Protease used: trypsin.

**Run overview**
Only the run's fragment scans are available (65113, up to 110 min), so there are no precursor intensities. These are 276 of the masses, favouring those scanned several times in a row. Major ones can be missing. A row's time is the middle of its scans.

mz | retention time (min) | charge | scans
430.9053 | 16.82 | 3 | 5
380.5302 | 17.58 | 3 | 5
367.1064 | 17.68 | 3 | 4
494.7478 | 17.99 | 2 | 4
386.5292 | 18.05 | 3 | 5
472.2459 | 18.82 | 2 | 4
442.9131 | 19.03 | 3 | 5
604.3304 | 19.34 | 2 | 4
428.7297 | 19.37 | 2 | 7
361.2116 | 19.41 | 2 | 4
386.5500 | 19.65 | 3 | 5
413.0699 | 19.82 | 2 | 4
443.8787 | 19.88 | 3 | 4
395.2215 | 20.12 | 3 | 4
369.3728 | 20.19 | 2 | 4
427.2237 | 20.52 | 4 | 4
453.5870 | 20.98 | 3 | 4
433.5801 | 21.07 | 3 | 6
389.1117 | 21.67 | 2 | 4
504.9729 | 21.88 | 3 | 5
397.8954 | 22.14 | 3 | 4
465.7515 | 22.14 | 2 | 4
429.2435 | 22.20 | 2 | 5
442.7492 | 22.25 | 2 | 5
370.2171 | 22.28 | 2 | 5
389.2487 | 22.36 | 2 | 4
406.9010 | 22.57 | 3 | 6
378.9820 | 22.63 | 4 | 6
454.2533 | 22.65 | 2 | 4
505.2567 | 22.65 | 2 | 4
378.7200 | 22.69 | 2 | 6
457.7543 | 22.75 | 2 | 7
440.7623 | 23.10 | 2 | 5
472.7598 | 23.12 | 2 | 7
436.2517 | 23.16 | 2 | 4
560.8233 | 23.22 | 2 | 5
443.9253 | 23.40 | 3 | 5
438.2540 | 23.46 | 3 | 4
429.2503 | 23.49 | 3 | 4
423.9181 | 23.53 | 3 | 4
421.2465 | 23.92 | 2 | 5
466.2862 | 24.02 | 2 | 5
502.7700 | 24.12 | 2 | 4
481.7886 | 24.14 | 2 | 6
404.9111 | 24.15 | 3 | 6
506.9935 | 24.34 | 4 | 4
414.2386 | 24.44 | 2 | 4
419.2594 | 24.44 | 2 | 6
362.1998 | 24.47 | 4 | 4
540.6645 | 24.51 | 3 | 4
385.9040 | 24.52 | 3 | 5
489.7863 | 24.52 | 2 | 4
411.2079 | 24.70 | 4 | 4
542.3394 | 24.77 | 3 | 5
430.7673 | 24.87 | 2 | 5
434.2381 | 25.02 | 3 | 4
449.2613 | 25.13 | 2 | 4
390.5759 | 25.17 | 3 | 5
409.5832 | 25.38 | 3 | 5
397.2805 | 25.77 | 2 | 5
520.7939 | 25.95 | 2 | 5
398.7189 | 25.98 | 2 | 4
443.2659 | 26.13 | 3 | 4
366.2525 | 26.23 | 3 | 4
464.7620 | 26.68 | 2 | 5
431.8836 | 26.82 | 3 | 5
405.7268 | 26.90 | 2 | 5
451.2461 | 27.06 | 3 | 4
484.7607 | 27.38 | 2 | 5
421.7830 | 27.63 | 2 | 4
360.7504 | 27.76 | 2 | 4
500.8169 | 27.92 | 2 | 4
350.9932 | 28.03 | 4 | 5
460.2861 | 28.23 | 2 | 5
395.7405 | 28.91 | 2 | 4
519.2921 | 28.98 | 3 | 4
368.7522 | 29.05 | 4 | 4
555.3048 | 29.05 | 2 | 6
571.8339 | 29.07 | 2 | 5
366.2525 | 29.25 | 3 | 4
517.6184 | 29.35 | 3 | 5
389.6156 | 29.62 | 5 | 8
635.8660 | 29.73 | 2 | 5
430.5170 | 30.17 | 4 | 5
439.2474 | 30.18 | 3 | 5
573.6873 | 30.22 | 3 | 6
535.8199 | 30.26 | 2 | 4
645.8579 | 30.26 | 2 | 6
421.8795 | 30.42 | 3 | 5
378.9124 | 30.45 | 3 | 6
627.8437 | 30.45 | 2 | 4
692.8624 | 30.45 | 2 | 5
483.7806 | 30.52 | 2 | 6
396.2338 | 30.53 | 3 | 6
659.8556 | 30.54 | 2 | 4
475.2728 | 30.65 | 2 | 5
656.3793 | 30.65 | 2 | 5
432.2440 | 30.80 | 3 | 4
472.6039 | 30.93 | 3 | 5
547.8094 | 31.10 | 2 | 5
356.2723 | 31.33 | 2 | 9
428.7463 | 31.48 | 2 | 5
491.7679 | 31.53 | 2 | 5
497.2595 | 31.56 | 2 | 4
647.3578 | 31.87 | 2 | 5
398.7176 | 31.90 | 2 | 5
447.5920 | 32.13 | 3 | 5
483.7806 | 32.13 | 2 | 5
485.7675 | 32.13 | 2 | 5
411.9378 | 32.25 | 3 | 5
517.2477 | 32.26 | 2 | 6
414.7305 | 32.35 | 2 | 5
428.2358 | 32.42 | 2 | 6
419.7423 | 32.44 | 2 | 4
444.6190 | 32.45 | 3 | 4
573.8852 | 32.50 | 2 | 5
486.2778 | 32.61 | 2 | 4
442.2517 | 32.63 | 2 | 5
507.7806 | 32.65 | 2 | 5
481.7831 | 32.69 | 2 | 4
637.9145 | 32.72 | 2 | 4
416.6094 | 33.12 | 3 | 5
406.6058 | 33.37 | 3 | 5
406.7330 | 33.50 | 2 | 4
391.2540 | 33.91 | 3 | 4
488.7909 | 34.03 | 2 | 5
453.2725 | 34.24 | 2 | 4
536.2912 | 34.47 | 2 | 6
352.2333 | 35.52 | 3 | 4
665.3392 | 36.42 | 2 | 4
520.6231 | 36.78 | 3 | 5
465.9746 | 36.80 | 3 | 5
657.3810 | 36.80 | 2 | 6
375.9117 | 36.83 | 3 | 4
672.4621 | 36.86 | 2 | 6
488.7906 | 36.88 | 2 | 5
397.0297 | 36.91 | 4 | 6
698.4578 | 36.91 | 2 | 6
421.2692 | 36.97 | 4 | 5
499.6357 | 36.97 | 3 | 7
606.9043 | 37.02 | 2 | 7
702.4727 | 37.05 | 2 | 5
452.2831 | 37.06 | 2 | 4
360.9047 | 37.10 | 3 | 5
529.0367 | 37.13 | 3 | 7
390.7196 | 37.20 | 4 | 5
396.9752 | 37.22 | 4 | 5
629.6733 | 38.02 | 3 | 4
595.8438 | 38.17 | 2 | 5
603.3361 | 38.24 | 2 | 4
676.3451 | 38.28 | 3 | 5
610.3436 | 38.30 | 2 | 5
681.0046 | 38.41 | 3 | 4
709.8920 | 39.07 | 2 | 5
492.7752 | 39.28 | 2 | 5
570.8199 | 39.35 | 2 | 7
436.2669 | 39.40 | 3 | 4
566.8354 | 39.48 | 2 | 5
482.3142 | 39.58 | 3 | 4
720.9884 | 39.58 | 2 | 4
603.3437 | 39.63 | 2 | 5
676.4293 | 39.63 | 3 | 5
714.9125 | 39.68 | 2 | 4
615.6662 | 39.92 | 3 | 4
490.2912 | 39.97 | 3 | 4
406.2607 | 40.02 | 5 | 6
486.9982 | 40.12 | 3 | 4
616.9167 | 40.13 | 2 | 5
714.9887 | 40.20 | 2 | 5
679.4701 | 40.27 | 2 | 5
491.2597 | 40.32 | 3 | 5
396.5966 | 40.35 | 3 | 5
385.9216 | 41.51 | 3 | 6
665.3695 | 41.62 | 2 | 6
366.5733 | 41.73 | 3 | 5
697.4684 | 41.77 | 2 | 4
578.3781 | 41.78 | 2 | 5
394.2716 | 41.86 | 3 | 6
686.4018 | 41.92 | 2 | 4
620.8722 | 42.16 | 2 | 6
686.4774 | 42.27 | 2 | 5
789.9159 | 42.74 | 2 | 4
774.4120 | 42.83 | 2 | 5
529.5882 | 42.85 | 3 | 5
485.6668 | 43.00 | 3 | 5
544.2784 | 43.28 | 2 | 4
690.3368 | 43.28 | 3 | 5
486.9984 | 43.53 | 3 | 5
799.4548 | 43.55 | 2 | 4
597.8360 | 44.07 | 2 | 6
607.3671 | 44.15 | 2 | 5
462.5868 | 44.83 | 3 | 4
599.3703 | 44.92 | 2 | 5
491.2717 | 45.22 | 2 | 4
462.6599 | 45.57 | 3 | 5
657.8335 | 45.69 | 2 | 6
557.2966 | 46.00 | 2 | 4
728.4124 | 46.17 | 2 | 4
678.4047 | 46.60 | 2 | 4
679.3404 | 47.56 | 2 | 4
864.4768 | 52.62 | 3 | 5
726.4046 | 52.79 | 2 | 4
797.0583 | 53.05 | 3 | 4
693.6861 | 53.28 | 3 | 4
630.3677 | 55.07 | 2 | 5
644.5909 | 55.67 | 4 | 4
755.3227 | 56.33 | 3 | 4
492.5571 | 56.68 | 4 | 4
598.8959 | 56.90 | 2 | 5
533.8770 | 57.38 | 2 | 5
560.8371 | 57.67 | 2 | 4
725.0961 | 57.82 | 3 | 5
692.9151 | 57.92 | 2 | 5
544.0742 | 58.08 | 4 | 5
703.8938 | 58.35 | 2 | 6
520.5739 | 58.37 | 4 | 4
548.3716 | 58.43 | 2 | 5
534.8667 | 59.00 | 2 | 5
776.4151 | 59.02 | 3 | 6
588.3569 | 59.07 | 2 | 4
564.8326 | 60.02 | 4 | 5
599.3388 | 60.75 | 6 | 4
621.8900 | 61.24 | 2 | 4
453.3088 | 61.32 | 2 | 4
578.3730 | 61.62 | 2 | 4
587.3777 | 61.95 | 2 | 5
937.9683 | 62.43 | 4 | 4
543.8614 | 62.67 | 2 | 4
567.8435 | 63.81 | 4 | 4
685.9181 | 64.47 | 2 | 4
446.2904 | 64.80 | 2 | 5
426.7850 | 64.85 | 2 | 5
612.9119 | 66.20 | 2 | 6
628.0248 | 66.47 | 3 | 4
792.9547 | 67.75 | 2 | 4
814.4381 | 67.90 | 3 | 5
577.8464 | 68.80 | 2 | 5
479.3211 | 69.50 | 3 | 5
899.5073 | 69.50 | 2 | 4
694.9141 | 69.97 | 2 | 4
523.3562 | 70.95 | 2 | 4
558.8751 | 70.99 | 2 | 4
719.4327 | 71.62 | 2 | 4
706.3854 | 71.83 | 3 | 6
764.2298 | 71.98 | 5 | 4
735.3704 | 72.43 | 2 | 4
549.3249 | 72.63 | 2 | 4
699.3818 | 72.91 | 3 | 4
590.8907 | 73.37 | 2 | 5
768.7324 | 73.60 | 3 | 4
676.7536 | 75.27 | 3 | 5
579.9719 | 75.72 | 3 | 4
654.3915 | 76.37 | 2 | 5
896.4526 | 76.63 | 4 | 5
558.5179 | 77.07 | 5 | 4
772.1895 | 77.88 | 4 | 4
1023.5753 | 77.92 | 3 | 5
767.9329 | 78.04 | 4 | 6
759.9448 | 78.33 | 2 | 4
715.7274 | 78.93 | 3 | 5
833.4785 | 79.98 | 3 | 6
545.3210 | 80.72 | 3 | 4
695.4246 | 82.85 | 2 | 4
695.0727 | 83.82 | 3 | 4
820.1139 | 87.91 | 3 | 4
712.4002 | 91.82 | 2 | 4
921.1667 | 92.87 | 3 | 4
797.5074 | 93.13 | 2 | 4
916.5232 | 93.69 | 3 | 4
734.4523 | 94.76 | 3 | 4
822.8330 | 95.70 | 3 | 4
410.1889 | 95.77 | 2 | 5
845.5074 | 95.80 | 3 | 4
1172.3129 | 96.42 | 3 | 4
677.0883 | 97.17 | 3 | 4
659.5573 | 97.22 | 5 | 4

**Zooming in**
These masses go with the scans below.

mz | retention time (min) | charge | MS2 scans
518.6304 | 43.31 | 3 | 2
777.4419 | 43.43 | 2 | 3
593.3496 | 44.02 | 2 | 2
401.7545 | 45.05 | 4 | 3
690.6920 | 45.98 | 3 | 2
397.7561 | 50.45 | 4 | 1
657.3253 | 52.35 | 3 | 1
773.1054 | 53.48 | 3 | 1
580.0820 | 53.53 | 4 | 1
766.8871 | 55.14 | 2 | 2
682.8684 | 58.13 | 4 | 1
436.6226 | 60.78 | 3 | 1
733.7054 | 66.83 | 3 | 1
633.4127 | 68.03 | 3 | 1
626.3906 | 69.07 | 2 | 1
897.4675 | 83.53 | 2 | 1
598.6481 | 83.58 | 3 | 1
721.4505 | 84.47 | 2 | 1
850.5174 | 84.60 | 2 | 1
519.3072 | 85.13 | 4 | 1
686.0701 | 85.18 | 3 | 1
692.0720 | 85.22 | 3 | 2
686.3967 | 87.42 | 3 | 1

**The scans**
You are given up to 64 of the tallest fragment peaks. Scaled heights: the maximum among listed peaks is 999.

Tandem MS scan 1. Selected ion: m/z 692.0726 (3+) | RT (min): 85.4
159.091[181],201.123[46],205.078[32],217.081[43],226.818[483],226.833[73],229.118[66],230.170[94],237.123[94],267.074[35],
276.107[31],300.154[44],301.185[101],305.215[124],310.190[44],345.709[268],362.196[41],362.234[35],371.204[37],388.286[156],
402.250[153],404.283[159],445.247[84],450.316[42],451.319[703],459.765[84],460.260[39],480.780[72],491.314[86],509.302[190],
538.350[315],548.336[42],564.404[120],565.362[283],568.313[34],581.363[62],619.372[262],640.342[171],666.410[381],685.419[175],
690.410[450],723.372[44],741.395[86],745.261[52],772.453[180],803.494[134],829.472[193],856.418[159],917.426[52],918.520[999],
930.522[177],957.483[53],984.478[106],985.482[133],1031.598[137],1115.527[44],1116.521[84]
Candidates:
#1 [TMTpro]-VSQALDILTYTNK[TMTpro] (0.99)
Fragment assignments:
- 451.319: y1+
- 565.362: y2+
- 666.410: y3+
- 829.472: y4+
- 930.522: y5+
- 404.283: b1+
- 491.314: b2+
- 619.372: b3+
- 690.410: b4+
- 803.494: b5+
- 918.520: b6+
- 1031.598: b7+
- 548.336: y2-NH3+
- 201.123: internal LD-CO
- 229.118: internal LD
- 300.154: internal ALD
- 305.215: tag ion
Apparently also in the isolation window: [TMTpro]-GFMTDQMWSFSK[TMTpro], 3+, precursor 691.69. Ions: b2+ 509.302, y2+ 538.350, b3+ 640.342, y3+ 685.419, b4+ 741.395, y4+ 772.453, b5+ 856.418, b6+ 984.478

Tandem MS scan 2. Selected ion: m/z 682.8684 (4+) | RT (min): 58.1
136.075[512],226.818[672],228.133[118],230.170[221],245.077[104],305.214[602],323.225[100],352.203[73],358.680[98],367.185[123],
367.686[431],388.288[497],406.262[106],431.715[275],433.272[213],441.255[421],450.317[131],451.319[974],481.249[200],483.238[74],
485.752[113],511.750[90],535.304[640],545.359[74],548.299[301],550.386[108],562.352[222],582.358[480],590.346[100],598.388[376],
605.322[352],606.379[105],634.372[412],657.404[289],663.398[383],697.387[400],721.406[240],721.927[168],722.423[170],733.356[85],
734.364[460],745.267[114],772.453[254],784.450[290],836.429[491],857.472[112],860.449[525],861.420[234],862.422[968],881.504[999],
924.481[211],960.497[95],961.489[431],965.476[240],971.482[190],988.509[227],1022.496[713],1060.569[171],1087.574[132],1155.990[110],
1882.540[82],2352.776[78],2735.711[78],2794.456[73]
Candidates:
#1 [TMTpro]-TEVSDEGYTEK[TMTpro]PGEFK[TMTpro] (0.99)
Fragment assignments:
- 451.319: y1+
- 598.388: y2+
- 784.450: y4+
- 881.504: y5+
- 441.255: y5++
- 657.404: y6++
- 721.927: y7++
- 772.453: y8++
- 406.262: b1+
- 535.304: b2+
- 634.372: b3+
- 721.406: b4+
- 836.429: b5+
- 965.476: b6+
- 1022.496: b7+
- 924.481: b11++
- 606.379: a3+
- 245.077: internal DE
- 562.352: internal EK[TMTpro]
- 663.398: internal TEK[TMTpro]
- 136.075: imm. Y
- 305.214: tag ion
- 722.423: y7++ 13C

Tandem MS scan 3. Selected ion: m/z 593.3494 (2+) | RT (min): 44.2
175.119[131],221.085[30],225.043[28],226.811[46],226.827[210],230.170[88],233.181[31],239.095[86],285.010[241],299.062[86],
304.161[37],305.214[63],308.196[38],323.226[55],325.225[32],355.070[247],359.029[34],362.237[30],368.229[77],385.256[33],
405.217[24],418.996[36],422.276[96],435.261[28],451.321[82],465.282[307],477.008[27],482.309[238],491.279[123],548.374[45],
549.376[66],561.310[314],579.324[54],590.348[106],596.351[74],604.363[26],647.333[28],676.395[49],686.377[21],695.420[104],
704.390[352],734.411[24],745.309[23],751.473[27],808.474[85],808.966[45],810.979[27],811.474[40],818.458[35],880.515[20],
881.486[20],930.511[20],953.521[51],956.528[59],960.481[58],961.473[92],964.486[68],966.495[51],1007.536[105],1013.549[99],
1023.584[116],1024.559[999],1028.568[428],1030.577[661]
Candidates:
#1 [TMTpro]-GEVNPPLR (0.99)
Fragment assignments:
- 175.119: y1+
- 385.256: y3+
- 482.309: y4+
- 596.351: y5+
- 695.420: y6+
- 362.237: b1+
- 491.279: b2+
- 590.348: b3+
- 704.390: b4+
- 368.229: y3-NH3+
- 465.282: y4-NH3+
- 579.324: y5-NH3+
- 686.377: b4-H2O+
- 676.395: a4+
- 308.196: internal PPL
- 305.214: tag ion

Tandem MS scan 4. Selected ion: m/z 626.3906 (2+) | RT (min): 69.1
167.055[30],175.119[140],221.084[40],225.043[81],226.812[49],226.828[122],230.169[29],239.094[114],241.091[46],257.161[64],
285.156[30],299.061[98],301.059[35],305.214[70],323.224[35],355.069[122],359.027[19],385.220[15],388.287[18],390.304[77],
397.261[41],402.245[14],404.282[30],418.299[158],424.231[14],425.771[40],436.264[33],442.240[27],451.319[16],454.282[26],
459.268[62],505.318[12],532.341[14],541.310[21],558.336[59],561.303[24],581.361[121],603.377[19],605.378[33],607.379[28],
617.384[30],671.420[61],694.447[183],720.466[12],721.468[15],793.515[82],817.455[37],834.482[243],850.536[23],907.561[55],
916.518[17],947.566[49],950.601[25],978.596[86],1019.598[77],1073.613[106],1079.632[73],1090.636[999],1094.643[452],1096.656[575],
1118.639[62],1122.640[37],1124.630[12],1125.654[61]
Candidates:
#1 [TMTpro]-IYLVGGAVR (0.99)
Fragment assignments:
- 175.119: y1+
- 402.245: y4+
- 459.268: y5+
- 558.336: y6+
- 671.420: y7+
- 834.482: y8+
- 418.299: b1+
- 581.361: b2+
- 694.447: b3+
- 793.515: b4+
- 850.536: b5+
- 907.561: b6+
- 978.596: b7+
- 257.161: y2-NH3+
- 385.220: y4-NH3+
- 442.240: y5-NH3+
- 541.310: y6-NH3+
- 817.455: y8-NH3+
- 390.304: a1+
- 950.601: a7+
- 617.384: parent-H2O++
- 285.156: internal VGGA
- 305.214: tag ion

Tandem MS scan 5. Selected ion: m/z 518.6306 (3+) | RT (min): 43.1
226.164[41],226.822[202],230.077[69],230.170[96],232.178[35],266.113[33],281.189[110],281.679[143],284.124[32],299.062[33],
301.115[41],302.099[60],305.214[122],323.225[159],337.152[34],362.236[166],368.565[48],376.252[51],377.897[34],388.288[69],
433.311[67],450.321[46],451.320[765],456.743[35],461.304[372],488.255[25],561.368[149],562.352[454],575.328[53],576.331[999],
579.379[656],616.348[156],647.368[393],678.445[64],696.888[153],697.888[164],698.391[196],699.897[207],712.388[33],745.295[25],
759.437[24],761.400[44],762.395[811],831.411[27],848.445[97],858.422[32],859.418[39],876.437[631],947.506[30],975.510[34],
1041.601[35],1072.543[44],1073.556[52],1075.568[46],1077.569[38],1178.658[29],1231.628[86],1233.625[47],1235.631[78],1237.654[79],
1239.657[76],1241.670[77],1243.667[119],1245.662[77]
Candidates:
#1 [TMTpro]-GVDADNVQK[TMTpro] (0.99)
Fragment assignments:
- 451.320: y1+
- 226.164: y1++
- 579.379: y2+
- 678.445: y3+
- 362.236: b1+
- 461.304: b2+
- 576.331: b3+
- 647.368: b4+
- 762.395: b5+
- 876.437: b6+
- 975.510: b7+
- 561.368: y2-H2O+
- 562.352: y2-NH3+
- 281.679: y2-NH3++
- 1075.568: y7-H2O+
- 858.422: b6-H2O+
- 859.418: b6-NH3+
- 433.311: a2+
- 848.445: a6+
- 947.506: a7+
- 230.077: internal DN
- 301.115: internal ADN
- 302.099: internal DAD
- 305.214: tag ion

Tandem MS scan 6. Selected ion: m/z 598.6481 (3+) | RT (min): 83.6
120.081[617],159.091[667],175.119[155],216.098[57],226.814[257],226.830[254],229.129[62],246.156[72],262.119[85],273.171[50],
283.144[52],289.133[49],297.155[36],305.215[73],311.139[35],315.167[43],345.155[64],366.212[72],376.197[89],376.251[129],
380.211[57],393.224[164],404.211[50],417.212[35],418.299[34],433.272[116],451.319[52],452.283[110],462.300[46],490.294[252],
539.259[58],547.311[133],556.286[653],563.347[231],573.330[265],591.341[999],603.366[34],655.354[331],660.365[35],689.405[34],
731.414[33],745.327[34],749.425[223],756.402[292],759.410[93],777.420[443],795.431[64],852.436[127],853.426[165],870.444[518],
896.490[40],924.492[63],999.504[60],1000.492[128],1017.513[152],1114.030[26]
Candidates:
#1 [TMTpro]-AGGTWFNTVYFAR (0.99)
Fragment assignments:
- 175.119: y1+
- 246.156: y2+
- 393.224: y3+
- 556.286: y4+
- 655.354: y5+
- 756.402: y6+
- 870.444: y7+
- 1017.513: y8+
- 376.251: b1+
- 433.272: b2+
- 490.294: b3+
- 591.341: b4+
- 777.420: b5+
- 924.492: b6+
- 229.129: y2-NH3+
- 376.197: y3-NH3+
- 539.259: y4-NH3+
- 852.436: y7-H2O+
- 853.426: y7-NH3+
- 999.504: y8-H2O+
- 1000.492: y8-NH3+
- 573.330: b4-H2O+
- 759.410: b5-H2O+
- 462.300: a3+
- 563.347: a4+
- 749.425: a5+
- 896.490: a6+
- 216.098: internal NT
- 262.119: internal FN
- 283.144: internal YF-CO
- 297.155: internal NTV-H2O
- 311.139: internal YF
- 315.167: internal NTV
- 345.155: internal GTW
- 120.081: imm. F
- 159.091: imm. W
- 305.215: tag ion

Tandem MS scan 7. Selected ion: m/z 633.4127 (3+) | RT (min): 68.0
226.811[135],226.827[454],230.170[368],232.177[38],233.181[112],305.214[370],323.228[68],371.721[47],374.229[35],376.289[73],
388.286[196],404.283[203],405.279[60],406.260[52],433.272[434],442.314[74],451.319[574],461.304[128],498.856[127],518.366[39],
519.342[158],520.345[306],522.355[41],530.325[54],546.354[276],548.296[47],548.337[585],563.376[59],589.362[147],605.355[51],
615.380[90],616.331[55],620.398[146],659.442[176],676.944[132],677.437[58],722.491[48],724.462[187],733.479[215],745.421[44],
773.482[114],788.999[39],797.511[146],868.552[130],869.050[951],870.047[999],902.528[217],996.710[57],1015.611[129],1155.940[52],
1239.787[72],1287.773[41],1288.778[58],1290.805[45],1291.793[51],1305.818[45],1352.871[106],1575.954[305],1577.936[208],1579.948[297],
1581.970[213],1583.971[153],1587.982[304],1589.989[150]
Candidates:
#1 [TMTpro]-QILNELK[TMTpro]K[TMTpro] (0.99)
Fragment assignments:
- 451.319: y1+
- 442.314: y2++
- 996.710: y3+
- 498.856: y3++
- 563.376: y4++
- 1239.787: y5+
- 620.398: y5++
- 1352.871: y6+
- 676.944: y6++
- 733.479: y7++
- 433.272: b1+
- 546.354: b2+
- 659.442: b3+
- 773.482: b4+
- 902.528: b5+
- 1015.611: b6+
- 724.462: b7++
- 405.279: a1+
- 518.366: a2+
- 305.214: tag ion

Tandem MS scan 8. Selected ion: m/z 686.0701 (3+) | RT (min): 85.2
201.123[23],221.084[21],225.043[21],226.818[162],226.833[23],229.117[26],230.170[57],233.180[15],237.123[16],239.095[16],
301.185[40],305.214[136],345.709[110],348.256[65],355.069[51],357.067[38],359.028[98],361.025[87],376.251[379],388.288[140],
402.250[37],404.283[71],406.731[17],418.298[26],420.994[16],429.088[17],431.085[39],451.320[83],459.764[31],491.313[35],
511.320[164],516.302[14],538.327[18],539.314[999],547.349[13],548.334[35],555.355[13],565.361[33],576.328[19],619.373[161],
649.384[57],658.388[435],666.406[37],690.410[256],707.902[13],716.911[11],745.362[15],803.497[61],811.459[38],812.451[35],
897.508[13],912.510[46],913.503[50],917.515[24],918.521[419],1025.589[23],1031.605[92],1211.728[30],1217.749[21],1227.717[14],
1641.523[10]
Against scan 1, the neutral mass is about 18.01 Da lighter. Shared peaks include scan 1's b3+, b4+, b5+, b6+, b7+, y1+, y2+ and y3+. Moved by the same mass: scan 1's y5+ to 912.510.
Candidates:
#1 [TMTpro]-VSQALDILT[Dehydrated]YTNK[TMTpro] (0.90)
Fragment assignments:
- 451.320: y1+
- 565.361: y2+
- 666.406: y3+
- 912.510: y5+
- 1025.589: y6+
- 404.283: b1+
- 491.313: b2+
- 619.373: b3+
- 690.410: b4+
- 803.497: b5+
- 918.521: b6+
- 1031.605: b7+
- 1227.717: b9+
- 547.349: y2-H2O+
- 548.334: y2-NH3+
- 649.384: y3-NH3+
- 811.459: y4-H2O+
- 812.451: y4-NH3+
- 406.731: y4-NH3++
- 305.214: tag ion

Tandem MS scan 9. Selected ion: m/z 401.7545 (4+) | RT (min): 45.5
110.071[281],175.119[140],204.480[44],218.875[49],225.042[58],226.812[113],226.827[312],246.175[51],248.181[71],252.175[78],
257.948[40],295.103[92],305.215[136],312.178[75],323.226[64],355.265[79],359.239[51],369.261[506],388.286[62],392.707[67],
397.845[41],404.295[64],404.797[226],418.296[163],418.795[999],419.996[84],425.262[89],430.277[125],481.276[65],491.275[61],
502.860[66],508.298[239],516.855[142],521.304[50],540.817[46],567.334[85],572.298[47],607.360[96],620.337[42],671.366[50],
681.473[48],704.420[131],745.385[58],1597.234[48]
Candidates:
#1 [TMTpro]-K[TMTpro]VPVM[Oxidation]IHR (0.99)
Fragment assignments:
- 175.119: y1+
- 312.178: y2+
- 425.262: y3+
- 572.298: y4+
- 671.366: y5+
- 369.261: b1++
- 418.795: b2++
- 516.855: b4++
- 508.298: y4-CH4SO+
- 704.420: y6-CH4SO+
- 110.071: imm. H
- 305.215: tag ion

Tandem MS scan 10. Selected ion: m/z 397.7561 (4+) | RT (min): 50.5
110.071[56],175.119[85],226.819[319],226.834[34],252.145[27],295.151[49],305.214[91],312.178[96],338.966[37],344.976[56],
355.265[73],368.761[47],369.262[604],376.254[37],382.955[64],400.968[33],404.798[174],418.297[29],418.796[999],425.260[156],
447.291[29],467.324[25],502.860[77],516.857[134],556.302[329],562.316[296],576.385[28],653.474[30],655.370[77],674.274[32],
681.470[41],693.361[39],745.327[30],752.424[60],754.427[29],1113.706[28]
Compared with scan 9, this peptide measures about 15.99 Da lighter. Recurring here: scan 9's b1++, b2++, b4++, y1+, y2+ and y3+. Moved by the same mass: that scan's y4+ to 556.302, y5+ to 655.370.
Candidates:
#1 [TMTpro]-K[TMTpro]VPVMIHR (0.99)
Fragment assignments:
- 175.119: y1+
- 312.178: y2+
- 425.260: y3+
- 556.302: y4+
- 655.370: y5+
- 752.424: y6+
- 369.262: b1++
- 418.796: b2++
- 467.324: b3++
- 516.857: b4++
- 295.151: y2-NH3+
- 110.071: imm. H
- 305.214: tag ion

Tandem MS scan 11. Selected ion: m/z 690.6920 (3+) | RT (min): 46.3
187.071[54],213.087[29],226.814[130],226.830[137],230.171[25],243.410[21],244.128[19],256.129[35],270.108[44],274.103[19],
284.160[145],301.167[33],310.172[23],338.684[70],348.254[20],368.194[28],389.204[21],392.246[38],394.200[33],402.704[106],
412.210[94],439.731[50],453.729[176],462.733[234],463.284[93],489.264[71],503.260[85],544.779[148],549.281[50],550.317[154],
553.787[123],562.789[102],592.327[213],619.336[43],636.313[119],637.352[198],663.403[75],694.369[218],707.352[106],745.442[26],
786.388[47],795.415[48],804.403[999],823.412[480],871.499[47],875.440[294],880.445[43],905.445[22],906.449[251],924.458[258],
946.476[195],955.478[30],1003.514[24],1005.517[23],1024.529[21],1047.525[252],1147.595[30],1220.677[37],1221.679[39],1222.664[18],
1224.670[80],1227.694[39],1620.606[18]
Candidates:
#1 [TMTpro]-SASSGETVTAAPASGMVSR (0.90)
Fragment assignments:
- 549.281: y5+
- 636.313: y6+
- 707.352: y7+
- 804.403: y8+
- 402.704: y8++
- 875.440: y9+
- 946.476: y10+
- 1047.525: y11+
- 392.246: b1+
- 463.284: b2+
- 550.317: b3+
- 637.352: b4+
- 694.369: b5+
- 823.412: b6+
- 924.458: b7+
- 786.388: y8-H2O+
- 619.336: b4-H2O+
- 906.449: b7-H2O+
- 1005.517: b8-H2O+
- 795.415: a6+
- 187.071: internal GE
- 244.128: internal TAA
- 256.129: internal PAS
- 274.103: internal SGE

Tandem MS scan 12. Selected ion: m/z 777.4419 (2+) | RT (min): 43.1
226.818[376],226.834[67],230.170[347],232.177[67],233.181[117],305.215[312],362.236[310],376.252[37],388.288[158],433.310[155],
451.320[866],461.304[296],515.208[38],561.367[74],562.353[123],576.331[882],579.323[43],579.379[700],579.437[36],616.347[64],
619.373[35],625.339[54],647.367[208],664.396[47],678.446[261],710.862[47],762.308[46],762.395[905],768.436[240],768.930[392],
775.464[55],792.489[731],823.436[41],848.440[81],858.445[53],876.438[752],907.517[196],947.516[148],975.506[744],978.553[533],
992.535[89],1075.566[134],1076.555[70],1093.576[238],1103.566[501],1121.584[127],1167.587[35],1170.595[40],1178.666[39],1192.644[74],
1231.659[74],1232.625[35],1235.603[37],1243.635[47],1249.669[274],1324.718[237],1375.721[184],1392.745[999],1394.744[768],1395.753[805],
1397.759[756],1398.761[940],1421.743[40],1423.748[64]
Same neutral mass as scan 5, in a different charge state and at about the same time. The peaks in common include scan 5's b3+, b4+, b5+, b6+, b7+, y1+, y2+ and y3+.
Candidates:
#1 [TMTpro]-GVDADNVQK[TMTpro] (0.99)
Fragment assignments:
- 451.320: y1+
- 579.379: y2+
- 678.446: y3+
- 792.489: y4+
- 907.517: y5+
- 978.553: y6+
- 1093.576: y7+
- 1192.644: y8+
- 362.236: b1+
- 461.304: b2+
- 576.331: b3+
- 647.367: b4+
- 762.395: b5+
- 876.438: b6+
- 975.506: b7+
- 1103.566: b8+
- 561.367: y2-H2O+
- 562.353: y2-NH3+
- 775.464: y4-NH3+
- 1075.566: y7-H2O+
- 1076.555: y7-NH3+
- 433.310: a2+
- 619.373: a4+
- 848.440: a6+
- 947.516: a7+
- 768.436: parent-H2O++
- 768.930: parent-NH3++
- 305.215: tag ion

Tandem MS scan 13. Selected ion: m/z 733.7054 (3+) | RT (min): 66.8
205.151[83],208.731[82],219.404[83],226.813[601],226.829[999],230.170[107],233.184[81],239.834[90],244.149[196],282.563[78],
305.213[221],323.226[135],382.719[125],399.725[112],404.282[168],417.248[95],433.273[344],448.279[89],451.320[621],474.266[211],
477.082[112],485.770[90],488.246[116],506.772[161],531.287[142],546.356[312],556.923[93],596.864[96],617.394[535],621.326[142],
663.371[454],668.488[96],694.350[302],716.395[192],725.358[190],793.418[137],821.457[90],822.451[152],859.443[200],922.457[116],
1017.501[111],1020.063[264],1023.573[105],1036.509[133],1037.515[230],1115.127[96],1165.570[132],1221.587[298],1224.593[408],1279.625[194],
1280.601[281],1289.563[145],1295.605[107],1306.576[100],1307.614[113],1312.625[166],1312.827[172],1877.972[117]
Candidates:
#1 [TMTpro]-QIAM[Oxidation]GVDGANEVYNEIR (0.99)
Fragment assignments:
- 417.248: y3+
- 531.287: y4+
- 694.350: y5+
- 793.418: y6+
- 922.457: y7+
- 1036.509: y8+
- 433.273: b1+
- 546.356: b2+
- 617.394: b3+
- 821.457: b5+
- 305.213: tag ion

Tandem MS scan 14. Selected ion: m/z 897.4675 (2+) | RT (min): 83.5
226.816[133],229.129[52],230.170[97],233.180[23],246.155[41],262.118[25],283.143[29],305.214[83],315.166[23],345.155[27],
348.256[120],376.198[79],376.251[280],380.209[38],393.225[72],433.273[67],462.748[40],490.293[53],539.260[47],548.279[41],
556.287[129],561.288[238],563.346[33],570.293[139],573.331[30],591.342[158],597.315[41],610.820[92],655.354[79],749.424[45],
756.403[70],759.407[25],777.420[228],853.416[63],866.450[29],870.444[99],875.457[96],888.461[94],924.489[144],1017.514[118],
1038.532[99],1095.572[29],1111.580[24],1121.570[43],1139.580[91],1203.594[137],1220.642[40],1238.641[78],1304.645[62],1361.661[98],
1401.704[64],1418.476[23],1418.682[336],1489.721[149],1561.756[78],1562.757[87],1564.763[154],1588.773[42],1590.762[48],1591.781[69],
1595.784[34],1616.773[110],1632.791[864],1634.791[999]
Same neutral mass as scan 6, in a different charge state and at about the same time. Recurring here: scan 6's b6+, y2+, y3+, y4+, y5+, y6+, y7+ and y8+.
Candidates:
#1 [TMTpro]-AGGTWFNTVYFAR (0.99)
Fragment assignments:
- 246.155: y2+
- 393.225: y3+
- 556.287: y4+
- 655.354: y5+
- 756.403: y6+
- 870.444: y7+
- 1017.514: y8+
- 1203.594: y9+
- 1304.645: y10+
- 1361.661: y11+
- 1418.682: y12+
- 376.251: b1+
- 433.273: b2+
- 490.293: b3+
- 591.342: b4+
- 777.420: b5+
- 924.489: b6+
- 1038.532: b7+
- 1139.580: b8+
- 1238.641: b9+
- 1401.704: b10+
- 229.129: y2-NH3+
- 376.198: y3-NH3+
- 539.260: y4-NH3+
- 853.416: y7-NH3+
- 573.331: b4-H2O+
- 759.407: b5-H2O+
- 1121.570: b8-H2O+
- 1220.642: b9-H2O+
- 348.256: a1+
- 563.346: a4+
- 749.424: a5+
- 1111.580: a8+
- 888.461: parent-H2O++
- 262.118: internal FN
- 315.166: internal NTV
- 345.155: internal GTW
- 305.214: tag ion

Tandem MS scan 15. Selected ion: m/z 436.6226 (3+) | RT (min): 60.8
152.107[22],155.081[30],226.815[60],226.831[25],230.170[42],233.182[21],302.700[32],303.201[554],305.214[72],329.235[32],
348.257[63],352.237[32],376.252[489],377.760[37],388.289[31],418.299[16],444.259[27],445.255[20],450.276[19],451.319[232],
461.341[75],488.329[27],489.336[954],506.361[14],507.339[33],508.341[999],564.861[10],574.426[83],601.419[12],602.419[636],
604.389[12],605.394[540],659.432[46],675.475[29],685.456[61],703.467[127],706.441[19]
Candidates:
#1 [TMTpro]-ALLTPGK[TMTpro] (0.50)
#2 [TMTpro]-AILTPGK[TMTpro] (0.50)
Leucine and isoleucine cannot be told apart here.
Fragment assignments, taking the likeliest candidate:
- 451.319: y1+
- 508.341: y2+
- 605.394: y3+
- 303.201: y3++
- 706.441: y4+
- 376.252: b1+
- 489.336: b2+
- 602.419: b3+
- 703.467: b4+
- 685.456: b4-H2O+
- 348.257: a1+
- 461.341: a2+
- 574.426: a3+
- 675.475: a4+
- 155.081: internal PG
- 305.214: tag ion

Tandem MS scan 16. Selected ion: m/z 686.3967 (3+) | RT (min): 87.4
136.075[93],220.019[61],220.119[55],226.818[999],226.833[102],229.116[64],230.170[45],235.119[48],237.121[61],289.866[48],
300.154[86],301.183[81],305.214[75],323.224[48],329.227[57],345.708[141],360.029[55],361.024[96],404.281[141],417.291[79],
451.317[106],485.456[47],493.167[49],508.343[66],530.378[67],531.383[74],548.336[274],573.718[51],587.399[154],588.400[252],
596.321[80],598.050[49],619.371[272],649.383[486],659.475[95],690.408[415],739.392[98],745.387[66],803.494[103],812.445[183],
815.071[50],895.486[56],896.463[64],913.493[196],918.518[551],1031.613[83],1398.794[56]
Compared with scan 1, the neutral mass is about 17.03 Da lighter. Recurring here: scan 1's b1+, b3+, b4+, b5+, b6+, b7+ and y1+. Moved by the same mass: that scan's y2+ to 548.336, y3+ to 649.383, y4+ to 812.445, y5+ to 913.493.
Candidates:
#1 [TMTpro]-VSQALDILTYTN[Ammonia-loss]K[TMTpro] (0.75)
Fragment assignments:
- 451.317: y1+
- 548.336: y2+
- 649.383: y3+
- 812.445: y4+
- 913.493: y5+
- 404.281: b1+
- 619.371: b3+
- 690.408: b4+
- 803.494: b5+
- 918.518: b6+
- 1031.613: b7+
- 895.486: y5-H2O+
- 896.463: y5-NH3+
- 229.116: internal LD
- 300.154: internal ALD
- 136.075: imm. Y
- 305.214: tag ion

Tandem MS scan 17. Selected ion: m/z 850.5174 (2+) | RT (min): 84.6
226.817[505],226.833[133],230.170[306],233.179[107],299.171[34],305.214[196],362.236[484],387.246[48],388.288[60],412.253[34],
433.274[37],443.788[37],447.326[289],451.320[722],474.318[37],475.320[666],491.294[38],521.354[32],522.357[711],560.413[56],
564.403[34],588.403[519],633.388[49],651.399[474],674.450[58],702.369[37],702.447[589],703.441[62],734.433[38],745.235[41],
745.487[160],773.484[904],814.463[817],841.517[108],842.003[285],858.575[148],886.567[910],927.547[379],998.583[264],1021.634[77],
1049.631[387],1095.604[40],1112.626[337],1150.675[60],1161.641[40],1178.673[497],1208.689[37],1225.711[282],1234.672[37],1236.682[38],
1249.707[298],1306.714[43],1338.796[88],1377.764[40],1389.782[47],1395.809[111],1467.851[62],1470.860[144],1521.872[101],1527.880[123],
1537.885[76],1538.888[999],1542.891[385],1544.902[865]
Candidates:
#1 [TMTpro]-GILNALYEAK[TMTpro] (0.99)
Fragment assignments:
- 451.320: y1+
- 522.357: y2+
- 651.399: y3+
- 814.463: y4+
- 927.547: y5+
- 998.583: y6+
- 1112.626: y7+
- 1225.711: y8+
- 1338.796: y9+
- 362.236: b1+
- 475.320: b2+
- 588.403: b3+
- 702.447: b4+
- 773.484: b5+
- 886.567: b6+
- 1049.631: b7+
- 1178.673: b8+
- 1249.707: b9+
- 633.388: y3-H2O+
- 1095.604: y7-NH3+
- 1208.689: y8-NH3+
- 1161.641: b8-NH3+
- 447.326: a2+
- 560.413: a3+
- 674.450: a4+
- 745.487: a5+
- 858.575: a6+
- 1021.634: a7+
- 1150.675: a8+
- 841.517: parent-H2O++
- 842.003: parent-NH3++
- 299.171: internal LNA
- 412.253: internal ILNA
- 305.214: tag ion

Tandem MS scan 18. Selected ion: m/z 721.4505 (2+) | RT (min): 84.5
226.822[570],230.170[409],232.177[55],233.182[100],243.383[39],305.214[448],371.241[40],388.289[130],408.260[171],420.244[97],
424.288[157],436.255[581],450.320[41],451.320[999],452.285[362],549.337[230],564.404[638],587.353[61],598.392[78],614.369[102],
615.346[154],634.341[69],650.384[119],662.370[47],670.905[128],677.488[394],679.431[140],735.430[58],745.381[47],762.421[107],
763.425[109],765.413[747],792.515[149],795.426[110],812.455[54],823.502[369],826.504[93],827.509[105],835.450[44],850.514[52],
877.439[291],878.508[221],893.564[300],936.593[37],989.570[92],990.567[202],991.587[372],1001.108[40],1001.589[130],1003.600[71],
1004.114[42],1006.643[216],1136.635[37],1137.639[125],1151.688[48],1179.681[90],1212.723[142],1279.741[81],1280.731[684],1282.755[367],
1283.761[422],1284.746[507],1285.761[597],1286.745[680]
Candidates:
#1 [TMTpro]-MITDLLK[TMTpro] (0.99)
Fragment assignments:
- 451.320: y1+
- 564.404: y2+
- 677.488: y3+
- 792.515: y4+
- 893.564: y5+
- 1006.643: y6+
- 436.255: b1+
- 549.337: b2+
- 650.384: b3+
- 765.413: b4+
- 991.587: b6+
- 408.260: a1+
- 305.214: tag ion

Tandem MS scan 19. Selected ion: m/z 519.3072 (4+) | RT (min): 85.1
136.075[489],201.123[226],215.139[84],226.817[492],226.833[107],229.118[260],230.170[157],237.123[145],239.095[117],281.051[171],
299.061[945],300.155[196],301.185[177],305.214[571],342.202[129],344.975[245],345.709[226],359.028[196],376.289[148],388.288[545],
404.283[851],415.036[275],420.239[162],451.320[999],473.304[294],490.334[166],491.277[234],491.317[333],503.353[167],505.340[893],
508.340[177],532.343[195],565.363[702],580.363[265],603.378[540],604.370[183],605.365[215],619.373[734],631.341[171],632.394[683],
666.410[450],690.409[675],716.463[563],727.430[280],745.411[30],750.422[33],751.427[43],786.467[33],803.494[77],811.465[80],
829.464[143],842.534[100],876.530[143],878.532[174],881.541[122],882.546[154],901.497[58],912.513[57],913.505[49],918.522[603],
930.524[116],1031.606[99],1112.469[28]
The same neutral mass as scan 1, in a different charge state and at about the same time. Shared peaks include that scan's b4+, b5+, b6+, b7+, y1+, y2+, y3+ and y5+.
Candidates:
#1 [TMTpro]-VSQALDILTYTNK[TMTpro] (0.99)
Fragment assignments:
- 451.320: y1+
- 565.363: y2+
- 666.410: y3+
- 930.524: y5+
- 404.283: b1+
- 491.317: b2+
- 619.373: b3+
- 690.409: b4+
- 803.494: b5+
- 918.522: b6+
- 1031.606: b7+
- 811.465: y4-H2O+
- 912.513: y5-H2O+
- 473.304: b2-H2O+
- 786.467: b5-NH3+
- 901.497: b6-NH3+
- 376.289: a1+
- 300.155: internal ALD
- 342.202: internal LDI
- 136.075: imm. Y
- 305.214: tag ion

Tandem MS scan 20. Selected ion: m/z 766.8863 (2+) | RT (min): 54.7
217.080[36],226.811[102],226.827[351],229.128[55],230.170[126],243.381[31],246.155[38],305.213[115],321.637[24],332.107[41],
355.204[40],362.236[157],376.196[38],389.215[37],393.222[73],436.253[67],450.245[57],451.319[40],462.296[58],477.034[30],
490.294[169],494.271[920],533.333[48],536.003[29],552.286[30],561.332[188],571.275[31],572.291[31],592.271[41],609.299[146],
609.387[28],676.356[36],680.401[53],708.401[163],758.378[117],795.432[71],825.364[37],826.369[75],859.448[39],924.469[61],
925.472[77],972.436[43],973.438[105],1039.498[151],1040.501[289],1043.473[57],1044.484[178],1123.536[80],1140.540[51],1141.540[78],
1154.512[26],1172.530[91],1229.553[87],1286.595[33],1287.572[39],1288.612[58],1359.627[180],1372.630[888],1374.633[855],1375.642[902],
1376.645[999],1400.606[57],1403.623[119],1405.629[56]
Candidates:
#1 [TMTpro]-GQAFSEDTFAR (0.99)
Fragment assignments:
- 246.155: y2+
- 393.222: y3+
- 494.271: y4+
- 609.299: y5+
- 825.364: y7+
- 972.436: y8+
- 1043.473: y9+
- 362.236: b1+
- 490.294: b2+
- 561.332: b3+
- 708.401: b4+
- 795.432: b5+
- 924.469: b6+
- 1039.498: b7+
- 1140.540: b8+
- 229.128: y2-NH3+
- 376.196: y3-NH3+
- 592.271: y5-NH3+
- 1154.512: y10-NH3+
- 1123.536: b8-NH3+
- 462.296: a2+
- 533.333: a3+
- 680.401: a4+
- 758.378: parent-NH3++
- 332.107: internal SED
- 305.213: tag ion

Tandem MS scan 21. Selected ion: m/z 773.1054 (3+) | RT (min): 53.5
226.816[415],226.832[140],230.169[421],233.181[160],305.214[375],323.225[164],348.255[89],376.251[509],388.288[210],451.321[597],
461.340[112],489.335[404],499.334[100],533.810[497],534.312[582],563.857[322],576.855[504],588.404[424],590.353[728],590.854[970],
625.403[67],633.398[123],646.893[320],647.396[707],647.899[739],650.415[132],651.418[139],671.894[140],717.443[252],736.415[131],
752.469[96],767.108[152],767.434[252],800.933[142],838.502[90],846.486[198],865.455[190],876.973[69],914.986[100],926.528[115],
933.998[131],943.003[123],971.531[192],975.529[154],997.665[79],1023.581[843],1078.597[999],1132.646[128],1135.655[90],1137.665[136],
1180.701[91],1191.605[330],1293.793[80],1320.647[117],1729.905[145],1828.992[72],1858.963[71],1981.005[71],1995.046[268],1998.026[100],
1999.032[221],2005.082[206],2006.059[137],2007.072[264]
Candidates:
#1 [TMTpro]-ALVEEETDEK[TMTpro]NK[TMTpro] (0.99)
Fragment assignments:
- 451.321: y1+
- 997.665: y3+
- 499.334: y3++
- 563.857: y4++
- 671.894: y6++
- 736.415: y7++
- 800.933: y8++
- 1729.905: y9+
- 865.455: y9++
- 1828.992: y10+
- 914.986: y10++
- 971.531: y11++
- 376.251: b1+
- 489.335: b2+
- 588.404: b3+
- 717.443: b4+
- 846.486: b5+
- 975.529: b6+
- 1191.605: b8+
- 1320.647: b9+
- 876.973: b10++
- 933.998: b11++
- 348.255: a1+
- 461.340: a2+
- 767.108: parent-H2O+++
- 767.434: parent-NH3+++
- 305.214: tag ion

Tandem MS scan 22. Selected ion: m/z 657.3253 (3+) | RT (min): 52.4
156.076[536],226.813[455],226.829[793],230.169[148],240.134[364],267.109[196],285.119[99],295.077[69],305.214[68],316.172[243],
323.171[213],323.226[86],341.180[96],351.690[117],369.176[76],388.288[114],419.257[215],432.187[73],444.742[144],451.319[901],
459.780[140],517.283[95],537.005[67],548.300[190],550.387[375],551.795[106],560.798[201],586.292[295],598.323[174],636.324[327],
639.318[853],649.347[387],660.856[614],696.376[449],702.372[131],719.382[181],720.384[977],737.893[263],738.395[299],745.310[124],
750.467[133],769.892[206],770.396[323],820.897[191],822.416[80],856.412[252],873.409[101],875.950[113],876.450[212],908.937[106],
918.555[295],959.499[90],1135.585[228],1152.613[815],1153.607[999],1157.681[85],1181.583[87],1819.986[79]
Candidates:
#1 [TMTpro]-RISNEESISAM[Oxidation]FEH (0.99)
Fragment assignments:
- 156.076: y1+
- 285.119: y2+
- 432.187: y3+
- 517.283: b6++
- 560.798: b7++
- 660.856: b9++
- 696.376: b10++
- 769.892: b11++
- 267.109: y2-H2O+
- 873.409: y8-CH4SO+
- 551.795: b7-H2O++
- 305.214: tag ion
- 770.396: b11++ 13C

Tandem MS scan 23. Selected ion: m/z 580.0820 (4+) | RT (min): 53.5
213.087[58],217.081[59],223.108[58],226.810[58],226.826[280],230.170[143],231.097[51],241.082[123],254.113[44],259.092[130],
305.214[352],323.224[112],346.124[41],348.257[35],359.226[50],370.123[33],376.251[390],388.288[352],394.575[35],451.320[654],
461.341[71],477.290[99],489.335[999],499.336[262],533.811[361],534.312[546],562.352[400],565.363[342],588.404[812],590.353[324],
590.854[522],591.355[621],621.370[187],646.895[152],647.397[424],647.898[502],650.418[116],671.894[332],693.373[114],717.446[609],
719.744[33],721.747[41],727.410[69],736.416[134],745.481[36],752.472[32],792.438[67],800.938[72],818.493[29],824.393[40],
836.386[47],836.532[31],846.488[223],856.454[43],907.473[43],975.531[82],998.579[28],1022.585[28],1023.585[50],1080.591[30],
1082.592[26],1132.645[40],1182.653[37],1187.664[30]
Same neutral mass as scan 21, in a different charge state and at about the same time. Recurring here: scan 21's b4+, b5+, b6+, y1+, y3++, y6++, y7++ and y8++.
Candidates:
#1 [TMTpro]-ALVEEETDEK[TMTpro]NK[TMTpro] (0.99)
Fragment assignments:
- 451.320: y1+
- 565.363: y2+
- 499.336: y3++
- 621.370: y5++
- 671.894: y6++
- 736.416: y7++
- 800.938: y8++
- 376.251: b1+
- 489.335: b2+
- 588.404: b3+
- 717.446: b4+
- 846.488: b5+
- 975.531: b6+
- 727.410: y7-H2O++
- 856.454: y9-H2O++
- 348.257: a1+
- 461.341: a2+
- 818.493: a5+
- 213.087: internal ET-H2O
- 217.081: internal TD
- 231.097: internal ET
- 241.082: internal EE-H2O
- 259.092: internal EE
- 346.124: internal ETD
- 562.352: internal EK[TMTpro]
- 305.214: tag ion

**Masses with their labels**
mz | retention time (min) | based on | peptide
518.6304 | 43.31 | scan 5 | [TMTpro]-GVDADNVQK[TMTpro]
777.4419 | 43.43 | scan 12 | [TMTpro]-GVDADNVQK[TMTpro]
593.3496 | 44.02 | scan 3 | [TMTpro]-GEVNPPLR
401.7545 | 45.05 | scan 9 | [TMTpro]-K[TMTpro]VPVM[Oxidation]IHR
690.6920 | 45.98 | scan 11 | [TMTpro]-SASSGETVTAAPASGMVSR
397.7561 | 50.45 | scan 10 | [TMTpro]-K[TMTpro]VPVMIHR
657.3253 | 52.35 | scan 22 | [TMTpro]-RISNEESISAM[Oxidation]FEH
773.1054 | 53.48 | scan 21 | [TMTpro]-ALVEEETDEK[TMTpro]NK[TMTpro]
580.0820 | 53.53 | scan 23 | [TMTpro]-ALVEEETDEK[TMTpro]NK[TMTpro]
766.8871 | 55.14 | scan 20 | [TMTpro]-GQAFSEDTFAR
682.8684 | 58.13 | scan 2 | [TMTpro]-TEVSDEGYTEK[TMTpro]PGEFK[TMTpro]
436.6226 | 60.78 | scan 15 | [TMTpro]-ALLTPGK[TMTpro] (I or L uncertain)
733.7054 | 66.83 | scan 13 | [TMTpro]-QIAM[Oxidation]GVDGANEVYNEIR
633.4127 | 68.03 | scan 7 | [TMTpro]-QILNELK[TMTpro]K[TMTpro]
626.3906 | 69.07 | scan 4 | [TMTpro]-IYLVGGAVR
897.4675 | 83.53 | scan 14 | [TMTpro]-AGGTWFNTVYFAR
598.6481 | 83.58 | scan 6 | [TMTpro]-AGGTWFNTVYFAR
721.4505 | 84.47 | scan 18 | [TMTpro]-MITDLLK[TMTpro]
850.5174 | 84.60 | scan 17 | [TMTpro]-GILNALYEAK[TMTpro]
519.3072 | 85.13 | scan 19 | [TMTpro]-VSQALDILTYTNK[TMTpro]
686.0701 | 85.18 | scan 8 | [TMTpro]-VSQALDILT[Dehydrated]YTNK[TMTpro]
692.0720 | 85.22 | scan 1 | [TMTpro]-VSQALDILTYTNK[TMTpro]
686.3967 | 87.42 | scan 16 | [TMTpro]-VSQALDILTYTN[Ammonia-loss]K[TMTpro] (uncertain)